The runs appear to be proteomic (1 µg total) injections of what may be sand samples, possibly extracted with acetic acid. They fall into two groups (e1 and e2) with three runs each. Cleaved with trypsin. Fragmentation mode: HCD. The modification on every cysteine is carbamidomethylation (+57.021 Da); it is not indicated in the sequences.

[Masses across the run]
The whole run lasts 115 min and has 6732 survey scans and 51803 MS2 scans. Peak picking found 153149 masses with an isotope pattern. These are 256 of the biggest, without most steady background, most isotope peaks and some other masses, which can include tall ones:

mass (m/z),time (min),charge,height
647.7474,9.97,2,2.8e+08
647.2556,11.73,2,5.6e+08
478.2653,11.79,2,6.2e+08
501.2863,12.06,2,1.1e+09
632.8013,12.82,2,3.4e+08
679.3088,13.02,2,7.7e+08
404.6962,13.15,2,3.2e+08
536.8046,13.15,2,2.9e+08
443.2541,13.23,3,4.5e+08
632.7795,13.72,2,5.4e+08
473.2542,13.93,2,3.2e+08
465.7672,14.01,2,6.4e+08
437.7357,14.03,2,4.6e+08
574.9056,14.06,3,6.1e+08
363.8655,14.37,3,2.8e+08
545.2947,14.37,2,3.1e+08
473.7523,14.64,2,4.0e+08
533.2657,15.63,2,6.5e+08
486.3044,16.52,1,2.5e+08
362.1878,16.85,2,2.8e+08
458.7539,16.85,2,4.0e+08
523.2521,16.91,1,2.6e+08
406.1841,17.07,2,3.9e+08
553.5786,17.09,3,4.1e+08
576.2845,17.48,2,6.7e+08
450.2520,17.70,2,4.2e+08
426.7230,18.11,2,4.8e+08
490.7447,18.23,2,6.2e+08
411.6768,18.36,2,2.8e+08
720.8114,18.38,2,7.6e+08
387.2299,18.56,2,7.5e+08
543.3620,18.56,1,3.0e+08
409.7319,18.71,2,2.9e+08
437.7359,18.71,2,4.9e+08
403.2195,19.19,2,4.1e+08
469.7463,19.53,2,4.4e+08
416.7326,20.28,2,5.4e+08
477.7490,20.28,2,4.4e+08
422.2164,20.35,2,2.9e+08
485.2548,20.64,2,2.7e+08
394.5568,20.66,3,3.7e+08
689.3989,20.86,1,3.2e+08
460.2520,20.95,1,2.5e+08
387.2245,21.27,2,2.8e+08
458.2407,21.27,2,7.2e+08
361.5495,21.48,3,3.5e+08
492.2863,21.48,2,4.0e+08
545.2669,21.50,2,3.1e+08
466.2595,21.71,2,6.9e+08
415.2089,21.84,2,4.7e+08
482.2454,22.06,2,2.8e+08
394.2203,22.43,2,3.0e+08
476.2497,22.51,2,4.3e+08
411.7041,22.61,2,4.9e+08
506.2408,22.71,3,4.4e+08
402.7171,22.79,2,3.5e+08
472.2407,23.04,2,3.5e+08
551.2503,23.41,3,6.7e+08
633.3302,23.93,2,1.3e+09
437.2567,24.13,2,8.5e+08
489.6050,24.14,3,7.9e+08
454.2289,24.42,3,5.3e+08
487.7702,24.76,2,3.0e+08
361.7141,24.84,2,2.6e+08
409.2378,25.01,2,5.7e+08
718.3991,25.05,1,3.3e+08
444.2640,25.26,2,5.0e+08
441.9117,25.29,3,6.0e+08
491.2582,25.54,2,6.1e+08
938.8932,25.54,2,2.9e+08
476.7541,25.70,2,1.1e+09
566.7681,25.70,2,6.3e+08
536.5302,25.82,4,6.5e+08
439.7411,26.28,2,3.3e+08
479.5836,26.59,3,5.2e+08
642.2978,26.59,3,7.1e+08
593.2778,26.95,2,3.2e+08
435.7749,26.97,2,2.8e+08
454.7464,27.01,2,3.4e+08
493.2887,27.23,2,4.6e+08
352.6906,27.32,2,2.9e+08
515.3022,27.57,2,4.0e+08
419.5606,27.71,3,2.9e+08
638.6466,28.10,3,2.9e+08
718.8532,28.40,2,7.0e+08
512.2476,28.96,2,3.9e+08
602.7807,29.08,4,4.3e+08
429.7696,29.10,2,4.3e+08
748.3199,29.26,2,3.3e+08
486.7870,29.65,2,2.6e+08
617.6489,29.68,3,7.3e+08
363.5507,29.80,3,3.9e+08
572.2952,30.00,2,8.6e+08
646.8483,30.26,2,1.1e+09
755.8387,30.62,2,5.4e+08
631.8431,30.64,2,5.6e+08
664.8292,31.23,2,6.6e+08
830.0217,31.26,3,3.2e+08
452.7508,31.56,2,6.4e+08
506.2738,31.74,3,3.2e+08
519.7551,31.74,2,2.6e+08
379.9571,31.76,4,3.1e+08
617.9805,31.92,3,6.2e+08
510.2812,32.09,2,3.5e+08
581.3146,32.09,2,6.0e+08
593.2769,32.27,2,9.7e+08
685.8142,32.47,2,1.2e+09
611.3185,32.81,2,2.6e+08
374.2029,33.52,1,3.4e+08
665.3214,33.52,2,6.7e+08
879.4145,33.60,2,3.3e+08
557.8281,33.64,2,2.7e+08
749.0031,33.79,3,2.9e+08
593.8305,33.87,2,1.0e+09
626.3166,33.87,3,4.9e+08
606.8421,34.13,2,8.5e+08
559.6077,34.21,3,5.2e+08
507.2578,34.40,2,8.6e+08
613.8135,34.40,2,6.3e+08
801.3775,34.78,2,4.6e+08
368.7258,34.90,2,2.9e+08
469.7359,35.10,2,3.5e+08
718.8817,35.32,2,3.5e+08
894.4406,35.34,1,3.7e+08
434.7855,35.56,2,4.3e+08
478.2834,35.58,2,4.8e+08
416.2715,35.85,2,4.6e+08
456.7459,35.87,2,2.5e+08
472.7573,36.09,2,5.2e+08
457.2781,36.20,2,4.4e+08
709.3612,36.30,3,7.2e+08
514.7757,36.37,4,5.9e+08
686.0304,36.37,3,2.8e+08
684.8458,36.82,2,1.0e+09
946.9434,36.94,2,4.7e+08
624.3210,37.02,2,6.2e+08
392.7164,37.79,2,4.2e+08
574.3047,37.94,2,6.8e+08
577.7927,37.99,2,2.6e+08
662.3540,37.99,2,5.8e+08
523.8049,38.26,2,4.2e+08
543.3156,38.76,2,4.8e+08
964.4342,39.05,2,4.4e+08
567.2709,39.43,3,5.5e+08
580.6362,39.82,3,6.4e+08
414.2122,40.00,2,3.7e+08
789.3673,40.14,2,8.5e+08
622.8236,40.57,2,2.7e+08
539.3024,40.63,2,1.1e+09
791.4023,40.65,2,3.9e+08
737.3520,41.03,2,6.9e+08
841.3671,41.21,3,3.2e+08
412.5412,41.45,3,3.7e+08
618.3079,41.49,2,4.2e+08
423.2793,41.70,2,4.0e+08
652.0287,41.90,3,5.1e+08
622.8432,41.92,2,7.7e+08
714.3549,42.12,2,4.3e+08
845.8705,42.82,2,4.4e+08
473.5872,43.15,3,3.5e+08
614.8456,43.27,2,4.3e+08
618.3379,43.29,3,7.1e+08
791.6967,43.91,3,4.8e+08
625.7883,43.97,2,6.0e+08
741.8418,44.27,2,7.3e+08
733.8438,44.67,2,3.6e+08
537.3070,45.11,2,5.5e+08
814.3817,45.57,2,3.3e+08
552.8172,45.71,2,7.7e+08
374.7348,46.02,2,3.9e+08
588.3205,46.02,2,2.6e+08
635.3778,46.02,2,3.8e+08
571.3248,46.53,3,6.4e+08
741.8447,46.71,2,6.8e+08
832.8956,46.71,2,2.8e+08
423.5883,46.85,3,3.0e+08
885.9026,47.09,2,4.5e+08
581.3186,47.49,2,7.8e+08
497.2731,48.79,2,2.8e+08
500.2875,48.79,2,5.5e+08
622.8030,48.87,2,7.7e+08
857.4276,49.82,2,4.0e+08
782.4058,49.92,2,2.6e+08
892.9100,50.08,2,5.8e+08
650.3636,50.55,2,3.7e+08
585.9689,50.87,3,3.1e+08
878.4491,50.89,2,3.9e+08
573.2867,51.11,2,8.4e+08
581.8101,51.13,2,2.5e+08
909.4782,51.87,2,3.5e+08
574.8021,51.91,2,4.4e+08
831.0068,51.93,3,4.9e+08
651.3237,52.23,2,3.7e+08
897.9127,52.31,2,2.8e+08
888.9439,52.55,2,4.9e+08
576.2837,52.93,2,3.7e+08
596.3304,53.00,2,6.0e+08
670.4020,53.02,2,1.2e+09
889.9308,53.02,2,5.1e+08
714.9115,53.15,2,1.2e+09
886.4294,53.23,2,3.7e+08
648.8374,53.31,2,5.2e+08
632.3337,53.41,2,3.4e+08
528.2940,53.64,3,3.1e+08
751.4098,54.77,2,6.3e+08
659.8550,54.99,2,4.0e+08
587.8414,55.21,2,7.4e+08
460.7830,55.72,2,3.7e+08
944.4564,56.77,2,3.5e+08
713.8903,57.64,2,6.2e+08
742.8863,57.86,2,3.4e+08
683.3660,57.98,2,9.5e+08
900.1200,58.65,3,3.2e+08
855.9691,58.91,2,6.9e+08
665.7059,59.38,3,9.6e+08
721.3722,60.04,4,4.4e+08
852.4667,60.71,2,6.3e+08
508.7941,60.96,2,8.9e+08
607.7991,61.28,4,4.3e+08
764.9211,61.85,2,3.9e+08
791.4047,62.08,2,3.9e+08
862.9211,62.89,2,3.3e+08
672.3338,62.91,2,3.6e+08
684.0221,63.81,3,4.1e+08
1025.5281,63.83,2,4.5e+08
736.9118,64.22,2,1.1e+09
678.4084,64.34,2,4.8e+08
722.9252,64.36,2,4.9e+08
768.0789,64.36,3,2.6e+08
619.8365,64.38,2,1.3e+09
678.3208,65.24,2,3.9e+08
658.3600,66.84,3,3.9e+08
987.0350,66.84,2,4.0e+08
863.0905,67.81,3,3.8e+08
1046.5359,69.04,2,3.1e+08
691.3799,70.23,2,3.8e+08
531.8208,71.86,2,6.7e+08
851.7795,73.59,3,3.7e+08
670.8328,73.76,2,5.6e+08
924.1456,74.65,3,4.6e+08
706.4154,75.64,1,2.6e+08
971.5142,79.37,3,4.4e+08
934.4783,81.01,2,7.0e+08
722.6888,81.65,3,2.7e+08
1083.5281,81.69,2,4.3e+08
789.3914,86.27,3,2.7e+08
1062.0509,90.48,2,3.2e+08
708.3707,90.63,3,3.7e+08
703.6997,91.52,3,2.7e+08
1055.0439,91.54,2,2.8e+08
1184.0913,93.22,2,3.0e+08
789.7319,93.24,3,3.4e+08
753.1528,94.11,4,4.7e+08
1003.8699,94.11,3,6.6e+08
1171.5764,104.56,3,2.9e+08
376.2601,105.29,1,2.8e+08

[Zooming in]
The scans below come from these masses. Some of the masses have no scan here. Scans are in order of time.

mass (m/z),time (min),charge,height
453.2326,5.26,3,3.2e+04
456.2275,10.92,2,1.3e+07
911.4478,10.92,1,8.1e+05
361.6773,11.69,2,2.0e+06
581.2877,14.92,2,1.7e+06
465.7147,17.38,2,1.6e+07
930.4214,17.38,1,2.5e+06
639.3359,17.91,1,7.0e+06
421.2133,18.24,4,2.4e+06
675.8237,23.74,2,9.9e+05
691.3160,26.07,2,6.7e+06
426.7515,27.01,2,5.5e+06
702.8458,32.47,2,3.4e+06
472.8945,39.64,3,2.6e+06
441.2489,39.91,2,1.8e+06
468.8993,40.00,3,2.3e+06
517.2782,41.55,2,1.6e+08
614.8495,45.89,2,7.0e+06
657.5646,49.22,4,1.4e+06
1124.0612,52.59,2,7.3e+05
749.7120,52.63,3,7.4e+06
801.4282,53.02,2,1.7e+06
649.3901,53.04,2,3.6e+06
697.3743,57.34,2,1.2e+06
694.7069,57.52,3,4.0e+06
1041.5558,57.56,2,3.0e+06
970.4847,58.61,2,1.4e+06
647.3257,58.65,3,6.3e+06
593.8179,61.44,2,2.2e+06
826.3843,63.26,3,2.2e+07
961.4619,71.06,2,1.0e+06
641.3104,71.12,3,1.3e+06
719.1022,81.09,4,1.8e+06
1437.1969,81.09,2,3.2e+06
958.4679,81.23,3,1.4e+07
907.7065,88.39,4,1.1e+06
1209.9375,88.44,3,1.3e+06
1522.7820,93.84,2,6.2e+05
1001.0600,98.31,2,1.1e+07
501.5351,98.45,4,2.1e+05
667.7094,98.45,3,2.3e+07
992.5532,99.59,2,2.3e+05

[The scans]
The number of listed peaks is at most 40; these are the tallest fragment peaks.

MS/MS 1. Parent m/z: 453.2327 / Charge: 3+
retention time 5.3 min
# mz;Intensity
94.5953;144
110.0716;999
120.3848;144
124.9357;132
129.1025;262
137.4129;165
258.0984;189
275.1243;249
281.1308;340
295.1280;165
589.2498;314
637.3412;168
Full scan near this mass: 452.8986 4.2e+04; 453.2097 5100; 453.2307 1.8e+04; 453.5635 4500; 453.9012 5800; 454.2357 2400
Proposed peptide: HHEGQLENHKK isolated at M+1
Confidence: tentative
Matched peaks:
ion	m/z
imm(H)	110.0716
y1-H2O+	129.1025
b2+	275.1243
b5++	295.1280
b5+	589.2498
y5-H2O+	637.3412

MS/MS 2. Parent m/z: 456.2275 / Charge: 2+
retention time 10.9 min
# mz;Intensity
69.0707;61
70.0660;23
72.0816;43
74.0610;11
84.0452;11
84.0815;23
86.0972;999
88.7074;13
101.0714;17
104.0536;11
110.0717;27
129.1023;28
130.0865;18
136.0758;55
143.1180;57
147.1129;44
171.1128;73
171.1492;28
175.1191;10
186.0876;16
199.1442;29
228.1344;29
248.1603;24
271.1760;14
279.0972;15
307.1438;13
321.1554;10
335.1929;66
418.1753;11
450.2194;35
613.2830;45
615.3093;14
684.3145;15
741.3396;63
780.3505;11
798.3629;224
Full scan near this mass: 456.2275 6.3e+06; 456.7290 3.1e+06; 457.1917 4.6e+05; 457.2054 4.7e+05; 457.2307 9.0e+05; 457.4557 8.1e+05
Proposed peptide: IGGAYDSTK
Confidence: firm
Matched peaks:
ion	m/z
imm(T)	74.0610
imm(K-NH3)	84.0815
imm(L/I)	86.0972
y1-H2O+	129.1023
y1-NH3+	130.0865
imm(Y)	136.0758
a2+	143.1180
y1+	147.1129
b2+	171.1128
int GGA	186.0876
b3+	228.1344
y2+	248.1603
int YD	279.0972
y5++	307.1438
y3+	335.1929
y4+	450.2194
y5+	613.2830
y6+	684.3145
y7+	741.3396
y8-H2O+	780.3505
y8+	798.3629

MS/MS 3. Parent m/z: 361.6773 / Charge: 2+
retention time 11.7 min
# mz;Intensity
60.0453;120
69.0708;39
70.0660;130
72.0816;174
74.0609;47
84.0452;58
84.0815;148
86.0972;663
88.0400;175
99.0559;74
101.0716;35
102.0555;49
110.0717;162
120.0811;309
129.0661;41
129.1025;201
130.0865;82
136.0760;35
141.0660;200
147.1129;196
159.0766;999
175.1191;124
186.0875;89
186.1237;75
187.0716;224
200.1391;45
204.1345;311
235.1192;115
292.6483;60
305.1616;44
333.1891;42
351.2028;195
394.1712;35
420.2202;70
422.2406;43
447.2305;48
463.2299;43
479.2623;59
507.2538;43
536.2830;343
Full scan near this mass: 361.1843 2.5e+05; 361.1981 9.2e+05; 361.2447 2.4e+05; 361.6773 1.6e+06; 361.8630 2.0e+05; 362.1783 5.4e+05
Proposed peptide: DAGGAFGK
Confidence: firm
Matched peaks:
ion	m/z
imm(K-NH3)	84.0815
a1+	88.0400
int AG-CO	101.0716
imm(F)	120.0811
int AG	129.0661
y1-H2O+	129.1025
y1-NH3+	130.0865
y1+	147.1129
a2+	159.0766
int AGG	186.0875
y2-H2O+	186.1237
b2+	187.0716
y2+	204.1345
y3+	351.2028
y4+	422.2406
y5+	479.2623
y6+	536.2830

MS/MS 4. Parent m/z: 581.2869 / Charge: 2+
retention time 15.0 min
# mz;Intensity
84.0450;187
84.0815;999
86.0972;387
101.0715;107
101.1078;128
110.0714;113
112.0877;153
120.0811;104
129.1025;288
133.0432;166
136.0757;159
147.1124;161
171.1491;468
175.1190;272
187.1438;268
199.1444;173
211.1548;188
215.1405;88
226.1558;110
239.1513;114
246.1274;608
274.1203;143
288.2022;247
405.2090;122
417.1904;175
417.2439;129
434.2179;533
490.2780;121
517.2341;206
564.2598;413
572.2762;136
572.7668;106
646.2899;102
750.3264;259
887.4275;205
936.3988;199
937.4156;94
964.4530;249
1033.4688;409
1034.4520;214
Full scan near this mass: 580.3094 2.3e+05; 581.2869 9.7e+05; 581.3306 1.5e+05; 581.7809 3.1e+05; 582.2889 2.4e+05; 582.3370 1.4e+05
Proposed peptide: KPGEMSDELR
Confidence: good
Matched peaks:
ion	m/z
imm(E-H2O)	84.0450
imm(K-NH3)	84.0815
imm(L/I)	86.0972
a1+	101.1078
imm(R-NH3)	112.0877
y1+	175.1190
b2+	226.1558
y2+	288.2022
y3+	417.2439
y9++	517.2341
parent-H2O++	572.2762
parent-NH3++	572.7668
y8+	936.3988
y9+	1033.4688

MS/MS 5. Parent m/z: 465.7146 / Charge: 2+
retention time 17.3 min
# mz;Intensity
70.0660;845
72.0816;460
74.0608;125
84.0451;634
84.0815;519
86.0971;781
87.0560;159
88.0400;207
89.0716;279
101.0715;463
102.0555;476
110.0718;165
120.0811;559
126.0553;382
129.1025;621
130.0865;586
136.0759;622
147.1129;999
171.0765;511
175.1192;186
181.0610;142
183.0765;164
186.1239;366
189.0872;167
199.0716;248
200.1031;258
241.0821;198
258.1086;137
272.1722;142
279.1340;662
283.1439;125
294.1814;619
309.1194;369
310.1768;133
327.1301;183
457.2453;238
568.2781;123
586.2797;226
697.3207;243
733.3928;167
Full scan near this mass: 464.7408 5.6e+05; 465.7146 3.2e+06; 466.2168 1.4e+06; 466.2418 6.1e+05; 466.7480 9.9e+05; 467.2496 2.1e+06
Proposed peptide: ESQEYFK
Confidence: firm
Matched peaks:
ion	m/z
imm(E-H2O)	84.0451
imm(K-NH3)	84.0815
imm(Q)	101.0715
a1+	102.0555
imm(F)	120.0811
y1-H2O+	129.1025
y1-NH3+	130.0865
imm(Y)	136.0759
y1+	147.1129
a2+	189.0872
b2-H2O+	199.0716
y2+	294.1814
b3-H2O+	327.1301
y3+	457.2453
y4-H2O+	568.2781
y4+	586.2797
y5-NH3+	697.3207

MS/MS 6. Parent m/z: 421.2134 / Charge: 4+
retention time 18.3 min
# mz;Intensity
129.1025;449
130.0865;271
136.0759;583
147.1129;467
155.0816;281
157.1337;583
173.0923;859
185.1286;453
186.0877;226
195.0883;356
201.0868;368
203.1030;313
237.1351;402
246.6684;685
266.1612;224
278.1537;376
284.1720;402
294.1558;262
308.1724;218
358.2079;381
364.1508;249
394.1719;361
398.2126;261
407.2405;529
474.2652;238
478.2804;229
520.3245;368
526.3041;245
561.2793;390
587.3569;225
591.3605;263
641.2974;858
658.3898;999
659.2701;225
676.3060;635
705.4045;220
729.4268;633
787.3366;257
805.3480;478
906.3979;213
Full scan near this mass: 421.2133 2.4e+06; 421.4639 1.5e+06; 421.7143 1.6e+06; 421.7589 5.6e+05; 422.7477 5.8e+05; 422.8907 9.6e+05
Proposed peptide: IVHGLANATEDYNHK
Confidence: firm
Matched peaks:
ion	m/z
y1-H2O+	129.1025
y1-NH3+	130.0865
imm(Y)	136.0759
y1+	147.1129
y2-H2O+	266.1612
y2+	284.1720
int VHG	294.1558
int HGL	308.1724
y6-H2O++	394.1719
y3+	398.2126
b4+	407.2405
b5+	520.3245
y4+	561.2793
b6+	591.3605
y5+	676.3060
b7+	705.4045
y6-H2O+	787.3366
y6+	805.3480
y7+	906.3979

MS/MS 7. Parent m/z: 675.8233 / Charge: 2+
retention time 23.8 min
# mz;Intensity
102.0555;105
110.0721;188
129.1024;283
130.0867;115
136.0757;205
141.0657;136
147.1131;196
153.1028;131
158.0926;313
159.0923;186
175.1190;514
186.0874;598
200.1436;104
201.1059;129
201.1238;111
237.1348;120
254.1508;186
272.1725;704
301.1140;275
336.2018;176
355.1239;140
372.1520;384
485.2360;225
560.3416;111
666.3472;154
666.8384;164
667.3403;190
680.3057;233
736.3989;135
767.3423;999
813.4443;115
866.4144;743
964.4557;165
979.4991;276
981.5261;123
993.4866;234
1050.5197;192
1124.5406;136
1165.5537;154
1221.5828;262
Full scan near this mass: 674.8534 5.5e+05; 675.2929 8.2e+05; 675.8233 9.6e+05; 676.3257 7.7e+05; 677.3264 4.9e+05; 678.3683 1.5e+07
Proposed peptide: NADALVSGGNNYR
Confidence: firm
Matched peaks:
ion	m/z
imm(Y)	136.0757
a2+	158.0926
y1+	175.1190
b2+	186.0874
b3+	301.1140
b4-NH3+	355.1239
b4+	372.1520
b5+	485.2360
y6+	680.3057
y7+	767.3423
y8+	866.4144
y9+	979.4991
y11+	1165.5537

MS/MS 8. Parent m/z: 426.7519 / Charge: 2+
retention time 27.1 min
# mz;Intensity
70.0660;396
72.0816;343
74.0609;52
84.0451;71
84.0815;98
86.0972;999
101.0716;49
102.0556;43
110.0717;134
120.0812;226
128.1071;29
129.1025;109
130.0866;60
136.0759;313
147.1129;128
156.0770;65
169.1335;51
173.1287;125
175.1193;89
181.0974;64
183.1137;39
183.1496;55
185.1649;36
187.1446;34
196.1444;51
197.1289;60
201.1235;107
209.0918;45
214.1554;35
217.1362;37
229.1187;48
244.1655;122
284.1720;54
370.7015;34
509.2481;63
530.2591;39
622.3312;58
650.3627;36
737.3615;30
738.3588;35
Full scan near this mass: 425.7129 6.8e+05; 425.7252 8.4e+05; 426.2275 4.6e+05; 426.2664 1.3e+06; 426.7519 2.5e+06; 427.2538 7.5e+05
Proposed peptide: unassigned

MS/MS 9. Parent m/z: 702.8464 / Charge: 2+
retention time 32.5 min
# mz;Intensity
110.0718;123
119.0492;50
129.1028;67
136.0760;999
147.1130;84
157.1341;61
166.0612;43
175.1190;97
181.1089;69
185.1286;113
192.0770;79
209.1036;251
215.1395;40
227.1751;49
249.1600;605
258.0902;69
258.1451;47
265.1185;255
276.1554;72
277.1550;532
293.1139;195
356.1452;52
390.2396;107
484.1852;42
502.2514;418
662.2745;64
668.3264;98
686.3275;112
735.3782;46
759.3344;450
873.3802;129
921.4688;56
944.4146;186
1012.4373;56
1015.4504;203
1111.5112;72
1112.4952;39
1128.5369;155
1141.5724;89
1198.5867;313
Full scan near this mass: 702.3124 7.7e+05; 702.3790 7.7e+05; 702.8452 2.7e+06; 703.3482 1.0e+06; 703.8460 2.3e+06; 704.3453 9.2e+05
Proposed peptide: YLLAANPCPEEK
Confidence: firm
Matched peaks:
ion	m/z
y1-H2O+	129.1028
imm(Y)	136.0760
y1+	147.1130
int LA-CO	157.1341
int LA	185.1286
int LL	227.1751
a2+	249.1600
int PC	258.0902
y2-H2O+	258.1451
y2+	276.1554
b2+	277.1550
int PEE	356.1452
b3+	390.2396
int PCPE	484.1852
y4+	502.2514
y6+	759.3344
y7+	873.3802
y8+	944.4146
y9+	1015.4504
y10+	1128.5369

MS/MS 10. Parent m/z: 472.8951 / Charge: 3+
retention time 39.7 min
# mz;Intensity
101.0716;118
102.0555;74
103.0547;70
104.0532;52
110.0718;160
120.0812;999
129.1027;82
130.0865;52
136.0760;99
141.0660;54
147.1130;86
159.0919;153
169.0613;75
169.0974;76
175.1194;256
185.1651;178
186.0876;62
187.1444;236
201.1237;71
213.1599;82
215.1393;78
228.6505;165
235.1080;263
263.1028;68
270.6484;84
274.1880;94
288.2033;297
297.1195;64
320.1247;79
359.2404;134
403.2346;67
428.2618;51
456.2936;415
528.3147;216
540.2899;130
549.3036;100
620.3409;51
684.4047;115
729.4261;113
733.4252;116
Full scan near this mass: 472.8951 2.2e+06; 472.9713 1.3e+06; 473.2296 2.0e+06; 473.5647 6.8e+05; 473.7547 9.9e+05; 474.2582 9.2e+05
Proposed peptide: QGQEFTWHDLR
Confidence: firm
Matched peaks:
ion	m/z
a1+	101.0716
imm(E)	102.0555
imm(H)	110.0718
imm(F)	120.0812
imm(W)	159.0919
b2-NH3+	169.0613
y1+	175.1194
b2+	186.0876
y4++	270.6484
y2+	288.2033
b3-NH3+	297.1195
y3+	403.2346
y4+	540.2899

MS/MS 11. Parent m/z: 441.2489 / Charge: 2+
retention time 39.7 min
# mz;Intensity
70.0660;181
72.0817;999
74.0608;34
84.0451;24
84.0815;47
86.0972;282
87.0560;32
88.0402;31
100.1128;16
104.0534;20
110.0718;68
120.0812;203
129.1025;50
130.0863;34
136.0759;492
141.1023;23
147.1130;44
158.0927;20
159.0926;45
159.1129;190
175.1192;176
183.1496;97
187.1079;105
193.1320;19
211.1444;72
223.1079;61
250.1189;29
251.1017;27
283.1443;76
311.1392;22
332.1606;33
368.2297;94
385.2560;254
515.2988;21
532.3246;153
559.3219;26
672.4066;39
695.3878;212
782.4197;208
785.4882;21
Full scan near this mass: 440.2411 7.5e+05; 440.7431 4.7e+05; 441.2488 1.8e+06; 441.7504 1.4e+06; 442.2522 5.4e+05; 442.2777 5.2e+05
Proposed peptide: VSYFPIR
Confidence: firm
Matched peaks:
ion	m/z
imm(P)	70.0660
imm(V)	72.0817
imm(L/I)	86.0972
imm(F)	120.0812
imm(Y)	136.0759
y1-NH3+	158.0927
a2+	159.1129
y1+	175.1192
int PI-CO	183.1496
b2+	187.1079
int PI	211.1444
int SY-CO	223.1079
int SY	251.1017
int YF-CO	283.1443
int YF	311.1392
b3-H2O+	332.1606
y3-NH3+	368.2297
y3+	385.2560
y4-NH3+	515.2988
y4+	532.3246
y5+	695.3878
y6+	782.4197

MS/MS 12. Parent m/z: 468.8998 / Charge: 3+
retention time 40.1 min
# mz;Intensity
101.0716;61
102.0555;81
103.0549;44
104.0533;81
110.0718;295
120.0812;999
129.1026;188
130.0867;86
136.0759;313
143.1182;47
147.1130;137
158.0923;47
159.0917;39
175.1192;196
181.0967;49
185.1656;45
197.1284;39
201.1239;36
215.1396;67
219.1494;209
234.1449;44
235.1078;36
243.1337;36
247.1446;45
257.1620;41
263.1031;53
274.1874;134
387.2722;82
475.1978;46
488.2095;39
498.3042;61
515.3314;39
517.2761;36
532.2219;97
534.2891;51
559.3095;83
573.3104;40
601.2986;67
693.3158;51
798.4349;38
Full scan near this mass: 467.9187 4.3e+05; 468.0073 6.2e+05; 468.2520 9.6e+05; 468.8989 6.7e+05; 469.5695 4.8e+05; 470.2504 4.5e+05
Proposed peptide: FVFDAEHPDISK
Confidence: good
Matched peaks:
ion	m/z
imm(E)	102.0555
imm(H)	110.0718
imm(F)	120.0812
y1-H2O+	129.1026
y1-NH3+	130.0867
y1+	147.1130
int IS	201.1239
a2+	219.1494
y2+	234.1449
int FD-CO	235.1078
b2+	247.1446
int FD	263.1031
y5+	559.3095

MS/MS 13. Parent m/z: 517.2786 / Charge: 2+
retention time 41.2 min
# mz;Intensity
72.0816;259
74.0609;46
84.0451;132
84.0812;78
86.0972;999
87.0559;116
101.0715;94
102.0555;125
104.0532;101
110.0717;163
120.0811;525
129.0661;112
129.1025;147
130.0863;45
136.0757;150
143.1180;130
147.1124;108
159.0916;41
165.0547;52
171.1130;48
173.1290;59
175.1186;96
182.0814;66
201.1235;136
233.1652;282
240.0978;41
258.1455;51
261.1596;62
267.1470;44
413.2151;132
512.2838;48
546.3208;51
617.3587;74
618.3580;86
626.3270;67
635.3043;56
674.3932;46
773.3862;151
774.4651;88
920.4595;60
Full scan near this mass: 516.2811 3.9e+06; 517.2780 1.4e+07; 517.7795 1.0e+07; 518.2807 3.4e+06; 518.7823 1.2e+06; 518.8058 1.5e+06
Proposed peptide: LFFNVHEK
Confidence: firm
Matched peaks:
ion	m/z
imm(V)	72.0816
imm(E-H2O)	84.0451
imm(K-NH3)	84.0812
imm(L/I)	86.0972
imm(N)	87.0559
imm(E)	102.0555
imm(H)	110.0717
imm(F)	120.0811
y1-H2O+	129.1025
y1-NH3+	130.0863
y1+	147.1124
a2+	233.1652
y2-H2O+	258.1455
b2+	261.1596
y3+	413.2151
y4+	512.2838
y5+	626.3270
y6+	773.3862
y7+	920.4595

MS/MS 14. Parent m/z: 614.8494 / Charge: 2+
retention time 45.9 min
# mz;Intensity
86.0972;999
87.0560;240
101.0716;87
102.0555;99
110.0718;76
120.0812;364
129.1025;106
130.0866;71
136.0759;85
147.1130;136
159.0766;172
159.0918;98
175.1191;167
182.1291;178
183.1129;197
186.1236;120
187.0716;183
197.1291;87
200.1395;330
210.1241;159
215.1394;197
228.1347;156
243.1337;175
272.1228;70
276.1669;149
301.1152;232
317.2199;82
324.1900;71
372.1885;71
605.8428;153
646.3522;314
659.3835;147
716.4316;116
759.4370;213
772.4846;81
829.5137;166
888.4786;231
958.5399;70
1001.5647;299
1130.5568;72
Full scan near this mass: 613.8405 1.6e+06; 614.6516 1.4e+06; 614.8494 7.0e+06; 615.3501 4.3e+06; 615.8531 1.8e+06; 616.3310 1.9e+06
Proposed peptide: QVIELGALETR
Confidence: firm
Matched peaks:
ion	m/z
imm(L/I)	86.0972
a1+	101.0716
imm(E)	102.0555
y1+	175.1191
a2+	200.1395
b2-H2O+	210.1241
int IE-CO	215.1394
b2+	228.1347
int IE	243.1337
y2+	276.1669
b3-NH3+	324.1900
parent-H2O++	605.8428
y6+	646.3522
y7+	759.4370
y8+	888.4786
y9+	1001.5647

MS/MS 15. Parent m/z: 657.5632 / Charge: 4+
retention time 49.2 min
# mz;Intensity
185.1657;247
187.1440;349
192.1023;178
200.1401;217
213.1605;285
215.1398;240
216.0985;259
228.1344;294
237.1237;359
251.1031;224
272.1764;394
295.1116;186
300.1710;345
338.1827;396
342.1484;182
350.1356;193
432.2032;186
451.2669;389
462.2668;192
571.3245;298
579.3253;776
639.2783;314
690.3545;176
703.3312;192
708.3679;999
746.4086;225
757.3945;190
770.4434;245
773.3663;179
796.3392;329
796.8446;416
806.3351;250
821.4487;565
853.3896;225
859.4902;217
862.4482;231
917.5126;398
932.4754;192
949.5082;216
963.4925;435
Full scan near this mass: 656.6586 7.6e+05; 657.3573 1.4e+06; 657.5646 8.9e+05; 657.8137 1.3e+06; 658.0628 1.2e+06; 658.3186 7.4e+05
Proposed peptide: FHHEHVVVMN(+0.98)SQFSGMWGPEIR isolated at M+2
Confidence: speculative
Also possible: TDFHIPHACLKDNGAYRCTGYK isolated at M+3 [speculative]; FHHEHVVVMNSQFSGMWGPEIR isolated at M+3 [speculative]; FHHEHVVVMNSQ(+0.98)FSGMWGPEIR isolated at M+2 [speculative]
Matched peaks for the leading candidate:
ion	m/z
y5+	571.3245
y6+	757.3945

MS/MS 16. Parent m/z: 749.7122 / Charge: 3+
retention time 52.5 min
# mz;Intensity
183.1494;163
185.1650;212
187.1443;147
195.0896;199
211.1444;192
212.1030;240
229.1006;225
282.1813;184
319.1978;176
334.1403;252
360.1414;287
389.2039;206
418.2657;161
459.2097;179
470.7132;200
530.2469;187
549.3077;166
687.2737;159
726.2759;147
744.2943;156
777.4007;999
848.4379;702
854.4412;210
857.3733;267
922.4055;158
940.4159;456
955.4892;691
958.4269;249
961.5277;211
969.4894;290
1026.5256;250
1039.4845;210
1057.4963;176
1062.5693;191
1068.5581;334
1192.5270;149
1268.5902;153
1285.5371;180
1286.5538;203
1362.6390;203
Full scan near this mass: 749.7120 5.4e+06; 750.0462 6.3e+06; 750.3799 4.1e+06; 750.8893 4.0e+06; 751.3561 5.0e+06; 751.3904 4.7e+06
Proposed peptide: EYEHQGITVQTIAPMMVATK
Confidence: firm
Matched peaks:
ion	m/z
int PM	229.1006
int IAP	282.1813
y3+	319.1978
int PMM	360.1414
y7++	389.2039
y4+	418.2657
int PMMV	459.2097
b8-H2O++	470.7132
int PMMVA	530.2469
y5+	549.3077
b5+	687.2737
b6+	744.2943
y7+	777.4007
y8+	848.4379
b7+	857.3733
b8-H2O+	940.4159
b8+	958.4269
y9+	961.5277
y18-NH3++	969.4894
b9-H2O+	1039.4845
b9+	1057.4963
y10+	1062.5693
b11-H2O+	1268.5902

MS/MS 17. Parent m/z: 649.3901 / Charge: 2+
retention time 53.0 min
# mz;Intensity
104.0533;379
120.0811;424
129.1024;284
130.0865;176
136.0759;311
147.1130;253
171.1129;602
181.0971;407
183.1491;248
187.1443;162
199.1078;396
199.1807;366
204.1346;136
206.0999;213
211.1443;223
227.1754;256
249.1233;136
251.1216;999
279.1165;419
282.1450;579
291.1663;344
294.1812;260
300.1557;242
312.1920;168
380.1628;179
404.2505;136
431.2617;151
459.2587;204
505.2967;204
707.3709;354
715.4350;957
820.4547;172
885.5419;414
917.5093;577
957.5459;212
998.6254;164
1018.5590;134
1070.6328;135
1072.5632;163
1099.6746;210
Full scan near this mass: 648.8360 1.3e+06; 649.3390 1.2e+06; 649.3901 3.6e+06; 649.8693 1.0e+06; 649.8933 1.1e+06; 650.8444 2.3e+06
Proposed peptide: PTTLGLPLTISGK
Confidence: firm
Matched peaks:
ion	m/z
y1-H2O+	129.1024
y1-NH3+	130.0865
y1+	147.1130
a2+	171.1129
b2-H2O+	181.0971
int LP-CO	183.1491
b2+	199.1078
y2+	204.1346
int LP	211.1443
b3-H2O+	282.1450
y3+	291.1663
int PLT-H2O	294.1812
b3+	300.1557
int PLT	312.1920
y4+	404.2505
y5+	505.2967
y7+	715.4350
y9+	885.5419
y10+	998.6254
y11+	1099.6746

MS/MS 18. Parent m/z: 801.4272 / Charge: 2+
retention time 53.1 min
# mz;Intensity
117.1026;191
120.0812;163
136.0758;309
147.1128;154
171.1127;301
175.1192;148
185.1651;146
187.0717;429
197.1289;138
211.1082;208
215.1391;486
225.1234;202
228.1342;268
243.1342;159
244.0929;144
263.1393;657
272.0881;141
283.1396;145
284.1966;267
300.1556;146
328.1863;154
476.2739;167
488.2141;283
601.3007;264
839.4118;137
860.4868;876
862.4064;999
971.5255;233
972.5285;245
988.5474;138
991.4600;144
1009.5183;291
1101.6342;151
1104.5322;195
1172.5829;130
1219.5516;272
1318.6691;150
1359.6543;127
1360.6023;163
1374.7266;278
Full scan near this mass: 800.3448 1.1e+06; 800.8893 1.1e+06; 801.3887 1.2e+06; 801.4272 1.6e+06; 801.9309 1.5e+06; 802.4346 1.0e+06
Proposed peptide: VQDGTLQPNFEILK
Confidence: good
Matched peaks:
ion	m/z
imm(F)	120.0812
y1+	147.1128
b2-NH3+	211.1082
b2+	228.1342
int PNFE	488.2141
int PNFEI	601.3007
y7+	860.4868
y8-NH3+	971.5255
y8-NH3+ isotope	972.5285
y8+	988.5474
y9+	1101.6342
y12+	1374.7266

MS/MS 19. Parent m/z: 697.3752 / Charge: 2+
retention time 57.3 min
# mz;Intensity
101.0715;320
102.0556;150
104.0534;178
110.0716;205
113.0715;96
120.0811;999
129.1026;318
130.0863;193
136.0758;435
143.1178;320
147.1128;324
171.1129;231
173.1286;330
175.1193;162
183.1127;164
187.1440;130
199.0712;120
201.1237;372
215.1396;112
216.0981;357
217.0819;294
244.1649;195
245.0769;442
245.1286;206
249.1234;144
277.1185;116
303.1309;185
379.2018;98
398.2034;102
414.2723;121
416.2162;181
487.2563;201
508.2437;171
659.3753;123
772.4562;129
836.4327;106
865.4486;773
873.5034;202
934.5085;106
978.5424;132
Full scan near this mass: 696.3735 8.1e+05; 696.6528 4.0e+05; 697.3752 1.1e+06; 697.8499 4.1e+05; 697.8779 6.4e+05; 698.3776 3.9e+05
Proposed peptide: ISSQLPFIEMTK
Confidence: firm
Matched peaks:
ion	m/z
imm(Q)	101.0715
imm(E)	102.0556
imm(M)	104.0534
imm(F)	120.0811
y1-H2O+	129.1026
y1-NH3+	130.0863
y1+	147.1128
a2+	173.1286
b2-H2O+	183.1127
b2+	201.1237
int SQ	216.0981
int PF	245.1286
int SSQ	303.1309
y3+	379.2018
b4-H2O+	398.2034
b4+	416.2162
int PFIE	487.2563
y4+	508.2437
y7+	865.4486
y8+	978.5424

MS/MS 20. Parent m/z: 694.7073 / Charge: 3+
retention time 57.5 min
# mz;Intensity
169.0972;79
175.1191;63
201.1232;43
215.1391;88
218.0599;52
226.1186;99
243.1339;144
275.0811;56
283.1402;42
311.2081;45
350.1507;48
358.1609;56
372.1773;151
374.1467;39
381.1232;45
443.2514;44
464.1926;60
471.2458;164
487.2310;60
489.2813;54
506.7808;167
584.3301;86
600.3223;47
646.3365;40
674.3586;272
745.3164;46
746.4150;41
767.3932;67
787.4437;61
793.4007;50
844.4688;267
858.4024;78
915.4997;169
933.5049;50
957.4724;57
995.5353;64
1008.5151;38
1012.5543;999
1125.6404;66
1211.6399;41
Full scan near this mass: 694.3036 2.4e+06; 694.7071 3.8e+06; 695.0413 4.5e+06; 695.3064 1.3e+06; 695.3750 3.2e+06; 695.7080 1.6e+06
Proposed peptide: IEEVIGGCVLPAGLGQNVTR
Confidence: firm
Matched peaks:
ion	m/z
int PA	169.0972
y1+	175.1191
int VT	201.1232
a2+	215.1391
int GC	218.0599
int PAG	226.1186
b2+	243.1339
int GGC	275.0811
int EEV	358.1609
b3+	372.1773
int GGCV	374.1467
a4+	443.2514
b4+	471.2458
y4+	489.2813
y10++	506.7808
b5+	584.3301
y6+	674.3586
y7+	787.4437
y8+	844.4688
b8+	858.4024
y9+	915.4997
b9+	957.4724
y10-NH3+	995.5353
y10+	1012.5543
y11+	1125.6404

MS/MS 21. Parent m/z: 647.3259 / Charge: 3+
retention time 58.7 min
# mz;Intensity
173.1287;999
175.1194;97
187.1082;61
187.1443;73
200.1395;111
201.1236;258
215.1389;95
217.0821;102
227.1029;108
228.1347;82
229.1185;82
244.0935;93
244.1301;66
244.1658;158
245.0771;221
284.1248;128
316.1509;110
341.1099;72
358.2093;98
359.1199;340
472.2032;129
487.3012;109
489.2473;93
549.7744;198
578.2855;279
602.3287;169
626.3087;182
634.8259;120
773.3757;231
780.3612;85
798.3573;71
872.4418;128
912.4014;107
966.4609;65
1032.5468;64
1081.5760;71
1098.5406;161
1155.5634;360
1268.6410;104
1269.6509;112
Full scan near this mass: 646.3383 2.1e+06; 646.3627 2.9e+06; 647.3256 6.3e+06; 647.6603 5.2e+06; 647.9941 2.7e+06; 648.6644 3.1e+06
Proposed peptide: SLDENLLGPEVFHMNPK
Confidence: firm
Matched peaks:
ion	m/z
a2+	173.1287
int NL-CO	200.1395
b2+	201.1236
int DE-CO	217.0821
int PE	227.1029
int NL	228.1347
int LD	229.1185
int EN	244.0935
y2+	244.1658
int DE	245.0771
int GPE	284.1248
b3+	316.1509
int DEN-H2O	341.1099
y3+	358.2093
int DEN	359.1199
int LDEN	472.2032
y4+	489.2473
y9++	549.7744
y10++	578.2855
y5+	626.3087
y11++	634.8259
y6+	773.3757
y7+	872.4418
y9+	1098.5406
y10+	1155.5634
y11+	1268.6410
y11+ isotope	1269.6509

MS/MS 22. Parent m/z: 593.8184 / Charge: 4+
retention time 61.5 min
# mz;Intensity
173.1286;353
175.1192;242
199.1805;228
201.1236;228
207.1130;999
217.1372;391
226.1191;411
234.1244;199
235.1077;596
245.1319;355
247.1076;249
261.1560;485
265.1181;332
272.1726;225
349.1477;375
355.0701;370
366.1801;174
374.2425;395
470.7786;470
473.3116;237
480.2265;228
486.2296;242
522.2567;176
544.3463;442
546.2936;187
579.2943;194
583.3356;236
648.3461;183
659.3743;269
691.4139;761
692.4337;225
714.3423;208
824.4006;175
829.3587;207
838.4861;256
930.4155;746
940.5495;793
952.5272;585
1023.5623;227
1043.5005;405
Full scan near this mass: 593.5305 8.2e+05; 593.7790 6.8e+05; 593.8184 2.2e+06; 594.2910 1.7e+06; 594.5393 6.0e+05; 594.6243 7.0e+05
Proposed peptide: SVSNAFVSDWLPQPAILHHPR isolated at M+1
Confidence: good
Matched peaks:
ion	m/z
y1+	175.1192
y2+	272.1726
y8++	470.7786
y4+	546.2936
y10++	583.3356
y5+	659.3743
y8+	940.5495

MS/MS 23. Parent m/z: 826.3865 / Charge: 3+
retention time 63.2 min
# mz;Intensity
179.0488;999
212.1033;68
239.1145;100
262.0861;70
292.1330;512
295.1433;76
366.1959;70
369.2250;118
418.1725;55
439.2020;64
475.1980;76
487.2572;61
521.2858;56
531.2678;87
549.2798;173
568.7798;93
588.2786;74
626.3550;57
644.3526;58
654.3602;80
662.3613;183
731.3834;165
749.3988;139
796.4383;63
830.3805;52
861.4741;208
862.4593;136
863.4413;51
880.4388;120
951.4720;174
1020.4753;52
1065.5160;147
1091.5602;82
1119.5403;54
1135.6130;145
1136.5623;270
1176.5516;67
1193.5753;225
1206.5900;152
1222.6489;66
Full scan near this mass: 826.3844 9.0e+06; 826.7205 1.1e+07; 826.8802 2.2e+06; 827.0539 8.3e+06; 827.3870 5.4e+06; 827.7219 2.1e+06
Proposed peptide: HTGPGVLSMANAGPNTNGSQFFLC
Confidence: firm
Matched peaks:
ion	m/z
y1+	179.0488
int PN	212.1033
b2+	239.1145
y2+	292.1330
int FF	295.1433
b8-H2O++	366.1959
y3+	439.2020
a6+	521.2858
b6-H2O+	531.2678
b6+	549.2798
b12++	568.7798
b7-H2O+	644.3526
b7+	662.3613
b8-H2O+	731.3834
b8+	749.3988
b18-NH3++	830.3805
b9+	880.4388
b10+	951.4720
b11+	1065.5160
b12+	1136.5623
b13-NH3+	1176.5516
b13+	1193.5753

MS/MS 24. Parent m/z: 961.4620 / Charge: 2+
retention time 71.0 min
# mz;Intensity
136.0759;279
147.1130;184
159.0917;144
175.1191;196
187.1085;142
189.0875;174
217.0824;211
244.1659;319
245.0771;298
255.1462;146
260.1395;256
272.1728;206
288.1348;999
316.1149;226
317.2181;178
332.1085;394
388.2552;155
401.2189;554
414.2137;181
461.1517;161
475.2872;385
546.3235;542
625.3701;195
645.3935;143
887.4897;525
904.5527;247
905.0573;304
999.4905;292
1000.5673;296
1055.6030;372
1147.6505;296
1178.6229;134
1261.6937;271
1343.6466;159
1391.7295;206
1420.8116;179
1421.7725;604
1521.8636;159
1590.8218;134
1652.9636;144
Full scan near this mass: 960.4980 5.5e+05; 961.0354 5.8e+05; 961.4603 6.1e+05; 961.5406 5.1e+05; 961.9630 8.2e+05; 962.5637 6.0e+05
Proposed peptide: SEDEAENFINQVASAGLK
Confidence: firm
Matched peaks:
ion	m/z
y1+	147.1130
a2+	189.0875
b2+	217.0824
int DEA	316.1149
y3+	317.2181
b3+	332.1085
y4+	388.2552
b4+	461.1517
y5+	475.2872
y6+	546.3235
y7+	645.3935
y9+	887.4897
y10+	1000.5673
y11+	1147.6505
y12+	1261.6937
y15+	1590.8218

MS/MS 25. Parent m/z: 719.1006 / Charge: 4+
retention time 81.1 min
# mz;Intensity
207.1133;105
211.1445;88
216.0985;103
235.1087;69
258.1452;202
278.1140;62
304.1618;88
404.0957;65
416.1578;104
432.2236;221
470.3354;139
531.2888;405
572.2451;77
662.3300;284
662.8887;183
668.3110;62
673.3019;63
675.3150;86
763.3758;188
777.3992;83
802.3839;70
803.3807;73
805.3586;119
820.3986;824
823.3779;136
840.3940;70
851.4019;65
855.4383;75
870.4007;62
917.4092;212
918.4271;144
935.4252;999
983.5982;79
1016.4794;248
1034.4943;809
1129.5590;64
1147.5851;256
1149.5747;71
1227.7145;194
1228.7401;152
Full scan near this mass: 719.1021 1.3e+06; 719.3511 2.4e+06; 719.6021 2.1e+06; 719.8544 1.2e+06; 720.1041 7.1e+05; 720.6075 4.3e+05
Proposed peptide: SVAYNTGFLTTGVDNWLVDGTMVQER
Confidence: good
Matched peaks:
ion	m/z
int AY-CO	207.1133
int NT	216.0985
int AY	235.1087
b3+	258.1452
int YN	278.1140
y2+	304.1618
int DNW	416.1578
y3+	432.2236
y4+	531.2888
y5+	662.3300
b7-H2O+	675.3150
y6+	763.3758
y7-H2O+	802.3839
y7-H2O+ isotope	803.3807
y7+	820.3986
b8+	840.3940
y15-NH3++	851.4019
y8-H2O+	917.4092
y8+	935.4252
y9-H2O+	1016.4794
y9+	1034.4943
y10-H2O+	1129.5590
y10+	1147.5851

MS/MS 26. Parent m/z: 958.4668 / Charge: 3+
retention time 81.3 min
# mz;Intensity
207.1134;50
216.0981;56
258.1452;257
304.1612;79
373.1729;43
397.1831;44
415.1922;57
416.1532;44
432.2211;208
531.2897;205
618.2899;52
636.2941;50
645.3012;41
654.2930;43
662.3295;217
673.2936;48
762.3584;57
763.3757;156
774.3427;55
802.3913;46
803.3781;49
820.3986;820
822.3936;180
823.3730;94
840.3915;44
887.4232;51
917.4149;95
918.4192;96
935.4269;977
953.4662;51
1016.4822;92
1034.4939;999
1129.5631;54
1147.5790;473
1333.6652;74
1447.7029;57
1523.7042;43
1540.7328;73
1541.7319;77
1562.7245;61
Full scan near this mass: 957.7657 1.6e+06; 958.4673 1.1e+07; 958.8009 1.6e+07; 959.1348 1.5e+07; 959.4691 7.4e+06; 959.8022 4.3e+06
The same neutral mass as scan 25, in a different charge state and at about the same time. Recurring here: that scan's y3+, y4+, y5+, y6+, y7+, y8+, y9+ and y10+.
Proposed peptide: SVAYNTGFLTTGVDNWLVDGTMVQER
Confidence: firm
Matched peaks:
ion	m/z
int NT	216.0981
b3+	258.1452
y2+	304.1612
int TGVD	373.1729
y3-NH3+	415.1922
y3+	432.2211
y4+	531.2897
b6-H2O+	618.2899
b6+	636.2941
y5-NH3+	645.3012
y5+	662.3295
y6+	763.3757
y7-H2O+	802.3913
y7-NH3+	803.3781
y7+	820.3986
b8+	840.3915
y8-H2O+	917.4149
y8-H2O+ isotope	918.4192
y8+	935.4269
b9+	953.4662
y9-H2O+	1016.4822
y9+	1034.4939
y10-H2O+	1129.5631
y10+	1147.5790
y11+	1333.6652
y12+	1447.7029
b15-NH3+	1523.7042
b15+	1540.7328
b15+ isotope	1541.7319
y13+	1562.7245

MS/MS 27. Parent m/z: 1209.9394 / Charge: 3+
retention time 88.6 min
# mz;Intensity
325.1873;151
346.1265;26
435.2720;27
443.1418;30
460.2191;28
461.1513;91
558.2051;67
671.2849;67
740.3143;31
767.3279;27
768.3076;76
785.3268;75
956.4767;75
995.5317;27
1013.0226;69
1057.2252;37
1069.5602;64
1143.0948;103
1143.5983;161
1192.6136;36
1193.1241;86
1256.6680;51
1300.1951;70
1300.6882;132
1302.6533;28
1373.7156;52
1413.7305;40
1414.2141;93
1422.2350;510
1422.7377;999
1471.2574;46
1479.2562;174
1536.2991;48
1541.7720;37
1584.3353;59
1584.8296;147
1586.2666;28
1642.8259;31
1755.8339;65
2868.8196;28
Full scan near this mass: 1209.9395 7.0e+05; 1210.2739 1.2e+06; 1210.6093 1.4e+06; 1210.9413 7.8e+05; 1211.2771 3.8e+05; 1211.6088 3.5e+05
Proposed peptide: TDEDPINPFSQVFILRPNNQGSYFIGNEIFR
Confidence: firm
Matched peaks:
ion	m/z
int PIN	325.1873
b3+	346.1265
y3+	435.2720
b4-H2O+	443.1418
int PFSQ	460.2191
b4+	461.1513
b5+	558.2051
b6+	671.2849
b7-H2O+	767.3279
b7-NH3+	768.3076
b7+	785.3268
y16++	956.4767
y8+	995.5317
y17++	1013.0226
y18++	1069.5602
y19++	1143.0948
y19++ isotope	1143.5983
y20++	1192.6136
y20++ isotope	1193.1241
y21++	1256.6680
y22++	1300.1951
y22++ isotope	1300.6882
y11+	1302.6533
y23++	1373.7156
y24-NH3++	1413.7305
y24++	1422.2350
y24++ isotope	1422.7377
y25++	1479.2562
y27++	1584.3353
y27++ isotope	1584.8296
y15+	1755.8339

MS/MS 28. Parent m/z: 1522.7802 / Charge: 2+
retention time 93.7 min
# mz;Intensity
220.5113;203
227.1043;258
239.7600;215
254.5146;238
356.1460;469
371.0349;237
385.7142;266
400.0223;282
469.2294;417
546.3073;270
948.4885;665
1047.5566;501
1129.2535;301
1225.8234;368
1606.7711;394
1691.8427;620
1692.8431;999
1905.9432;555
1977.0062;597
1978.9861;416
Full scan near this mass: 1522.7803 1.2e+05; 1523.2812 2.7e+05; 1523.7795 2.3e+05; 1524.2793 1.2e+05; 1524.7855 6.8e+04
Proposed peptide: VTTPEEIAQVATISANGDTVVGNLISDAMK
Confidence: tentative
Matched peaks:
ion	m/z
int PEE	356.1460
int PEEI	469.2294
y9+	948.4885
y10+	1047.5566
y17+	1691.8427
y17+ isotope	1692.8431
y20+	1977.0062

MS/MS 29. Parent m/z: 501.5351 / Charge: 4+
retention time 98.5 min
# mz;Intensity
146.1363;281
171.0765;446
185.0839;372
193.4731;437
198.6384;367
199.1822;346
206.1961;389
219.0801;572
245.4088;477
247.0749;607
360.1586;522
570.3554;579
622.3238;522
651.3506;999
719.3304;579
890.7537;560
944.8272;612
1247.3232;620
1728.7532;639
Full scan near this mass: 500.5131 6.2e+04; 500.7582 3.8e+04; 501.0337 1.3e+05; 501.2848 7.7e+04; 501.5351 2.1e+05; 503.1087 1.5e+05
Proposed peptide: DMIILPELVGGVIGIYNGK isolated at M+2
Confidence: tentative
Matched peaks:
ion	m/z
a2+	219.0801
b2+	247.0749
b3+	360.1586
y6+	651.3506

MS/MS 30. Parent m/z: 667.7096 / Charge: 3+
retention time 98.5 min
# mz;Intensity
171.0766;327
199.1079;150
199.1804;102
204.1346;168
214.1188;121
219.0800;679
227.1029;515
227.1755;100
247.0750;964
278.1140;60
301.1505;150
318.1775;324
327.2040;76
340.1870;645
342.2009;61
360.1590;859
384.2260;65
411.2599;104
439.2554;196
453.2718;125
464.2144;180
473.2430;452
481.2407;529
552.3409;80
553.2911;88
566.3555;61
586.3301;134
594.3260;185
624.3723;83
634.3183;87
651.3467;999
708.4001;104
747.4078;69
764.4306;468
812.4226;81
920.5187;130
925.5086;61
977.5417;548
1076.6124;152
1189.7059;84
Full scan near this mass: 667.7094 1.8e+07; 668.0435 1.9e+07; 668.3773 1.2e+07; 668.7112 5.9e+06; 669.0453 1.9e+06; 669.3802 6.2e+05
Proposed peptide: DMIILPELVGGVIGIYNGK
Confidence: firm
Matched peaks:
ion	m/z
int PE-CO	199.1079
int II-CO	199.1804
y2+	204.1346
int VGG	214.1188
a2+	219.0800
int PE	227.1029
int II	227.1755
b2+	247.0750
int YN	278.1140
y3-NH3+	301.1505
y3+	318.1775
int LVGG	327.2040
int LPE	340.1870
int ELV	342.2009
b3+	360.1590
int PELV	439.2554
int ILPE	453.2718
y4-NH3+	464.2144
b4+	473.2430
y4+	481.2407
b5+	586.3301
y5+	594.3260
y6-NH3+	634.3183
y6+	651.3467
y14++	708.4001
y7-NH3+	747.4078
y7+	764.4306
b7+	812.4226
y9+	920.5187
b8+	925.5086
y10+	977.5417
y11+	1076.6124
y12+	1189.7059

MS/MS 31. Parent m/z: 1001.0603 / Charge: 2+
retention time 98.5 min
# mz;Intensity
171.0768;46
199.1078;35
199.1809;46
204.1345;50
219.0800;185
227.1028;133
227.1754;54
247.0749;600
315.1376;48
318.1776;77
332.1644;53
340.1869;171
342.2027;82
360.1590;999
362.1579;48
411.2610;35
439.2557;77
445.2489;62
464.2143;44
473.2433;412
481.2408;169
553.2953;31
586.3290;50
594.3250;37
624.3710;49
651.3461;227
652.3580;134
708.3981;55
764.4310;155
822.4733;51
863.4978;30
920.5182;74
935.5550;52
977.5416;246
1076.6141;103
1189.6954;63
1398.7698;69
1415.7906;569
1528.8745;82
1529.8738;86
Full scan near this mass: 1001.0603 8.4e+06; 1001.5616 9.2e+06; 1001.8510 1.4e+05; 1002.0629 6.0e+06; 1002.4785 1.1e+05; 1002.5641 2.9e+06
Same neutral mass as scan 30, in a different charge state and at about the same time. Shared peaks include scan 30's y5+, y6+, y7+, y9+, y10+, y11+, y12+ and y14++.
Proposed peptide: DMIILPELVGGVIGIYNGK
Confidence: firm
Matched peaks:
ion	m/z
int PE-CO	199.1078
int II-CO	199.1809
y2+	204.1345
a2+	219.0800
int PE	227.1028
int II	227.1754
b2+	247.0749
y3+	318.1776
a3+	332.1644
int LPE	340.1869
int ELV	342.2027
b3+	360.1590
int PELV	439.2557
a4+	445.2489
y4-NH3+	464.2143
b4+	473.2433
y4+	481.2408
int PELVGG	553.2953
b5+	586.3290
y5+	594.3250
y6+	651.3461
y14++	708.3981
y7+	764.4310
y8+	863.4978
y9+	920.5182
y10+	977.5416
y11+	1076.6141
y12+	1189.6954
y14-NH3+	1398.7698
y14+	1415.7906
y15+	1528.8745
y15+ isotope	1529.8738

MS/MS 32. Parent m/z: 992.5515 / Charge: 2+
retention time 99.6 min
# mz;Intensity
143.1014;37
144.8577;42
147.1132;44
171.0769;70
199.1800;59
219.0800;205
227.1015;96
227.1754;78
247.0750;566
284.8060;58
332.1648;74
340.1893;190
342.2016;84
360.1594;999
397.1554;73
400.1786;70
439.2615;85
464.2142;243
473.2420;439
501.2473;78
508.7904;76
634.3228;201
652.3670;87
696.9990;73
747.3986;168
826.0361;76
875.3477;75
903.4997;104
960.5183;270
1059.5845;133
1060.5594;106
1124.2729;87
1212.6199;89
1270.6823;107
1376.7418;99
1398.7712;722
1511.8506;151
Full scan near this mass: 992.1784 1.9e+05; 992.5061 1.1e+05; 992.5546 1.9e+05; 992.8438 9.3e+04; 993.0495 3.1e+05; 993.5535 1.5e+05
Compared with scan 31, the neutral mass is about 17.02 Da lighter. Shared peaks include that scan's b2+, b3+ and b4+. Shifted by that mass: scan 31's y4+ to 464.2142, y6+ to 634.3228, y7+ to 747.3986, y9+ to 903.4997, y10+ to 960.5183.
Proposed peptide: DMIILPELVGGVIGIYN(-17.03)GK
Confidence: fair
Matched peaks:
ion	m/z
y1+	147.1132
int II-CO	199.1800
a2+	219.0800
int PE	227.1015
int II	227.1754
b2+	247.0750
a3+	332.1648
int LPE	340.1893
int ELV	342.2016
b3+	360.1594
y4+	464.2142
b4+	473.2420
y6+	634.3228
y7+	747.3986
y9+	903.4997
y10+	960.5183
y11+	1059.5845
y14+	1398.7712
y15+	1511.8506

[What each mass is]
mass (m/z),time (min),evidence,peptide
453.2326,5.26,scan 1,HHEGQLENHKK isolated at M+1 (uncertain)
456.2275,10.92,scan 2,IGGAYDSTK
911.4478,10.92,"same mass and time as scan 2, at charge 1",IGGAYDSTK
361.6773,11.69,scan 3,DAGGAFGK
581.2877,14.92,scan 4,KPGEMSDELR
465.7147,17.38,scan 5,ESQEYFK
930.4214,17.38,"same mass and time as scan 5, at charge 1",ESQEYFK
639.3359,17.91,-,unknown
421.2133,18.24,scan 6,IVHGLANATEDYNHK
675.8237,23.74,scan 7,NADALVSGGNNYR
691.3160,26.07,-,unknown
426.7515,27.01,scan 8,unknown
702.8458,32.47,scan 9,YLLAANPCPEEK
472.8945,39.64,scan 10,QGQEFTWHDLR
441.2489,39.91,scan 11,VSYFPIR
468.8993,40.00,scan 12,FVFDAEHPDISK
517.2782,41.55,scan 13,LFFNVHEK
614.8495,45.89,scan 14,QVIELGALETR
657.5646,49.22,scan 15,FHHEHVVVMN(+0.98)SQFSGMWGPEIR isolated at M+2 (only a guess)
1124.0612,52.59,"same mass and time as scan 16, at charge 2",EYEHQGITVQTIAPMMVATK
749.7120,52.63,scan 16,EYEHQGITVQTIAPMMVATK
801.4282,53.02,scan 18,VQDGTLQPNFEILK
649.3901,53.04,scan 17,PTTLGLPLTISGK
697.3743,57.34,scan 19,ISSQLPFIEMTK
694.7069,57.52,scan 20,IEEVIGGCVLPAGLGQNVTR
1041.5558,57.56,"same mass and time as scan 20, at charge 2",IEEVIGGCVLPAGLGQNVTR
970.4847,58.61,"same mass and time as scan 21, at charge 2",SLDENLLGPEVFHMNPK
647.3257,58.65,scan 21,SLDENLLGPEVFHMNPK
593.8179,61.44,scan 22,SVSNAFVSDWLPQPAILHHPR isolated at M+1
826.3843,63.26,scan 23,HTGPGVLSMANAGPNTNGSQFFLC
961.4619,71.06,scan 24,SEDEAENFINQVASAGLK
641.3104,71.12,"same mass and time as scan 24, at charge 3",SEDEAENFINQVASAGLK
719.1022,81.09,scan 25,SVAYNTGFLTTGVDNWLVDGTMVQER
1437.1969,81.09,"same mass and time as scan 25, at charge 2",SVAYNTGFLTTGVDNWLVDGTMVQER
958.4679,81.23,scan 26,SVAYNTGFLTTGVDNWLVDGTMVQER
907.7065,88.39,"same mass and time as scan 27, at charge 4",TDEDPINPFSQVFILRPNNQGSYFIGNEIFR
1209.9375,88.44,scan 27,TDEDPINPFSQVFILRPNNQGSYFIGNEIFR
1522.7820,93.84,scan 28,VTTPEEIAQVATISANGDTVVGNLISDAMK (uncertain)
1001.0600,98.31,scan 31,DMIILPELVGGVIGIYNGK
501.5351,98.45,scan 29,DMIILPELVGGVIGIYNGK isolated at M+2 (uncertain)
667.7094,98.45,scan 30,DMIILPELVGGVIGIYNGK
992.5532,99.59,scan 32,DMIILPELVGGVIGIYN(-17.03)GK (uncertain)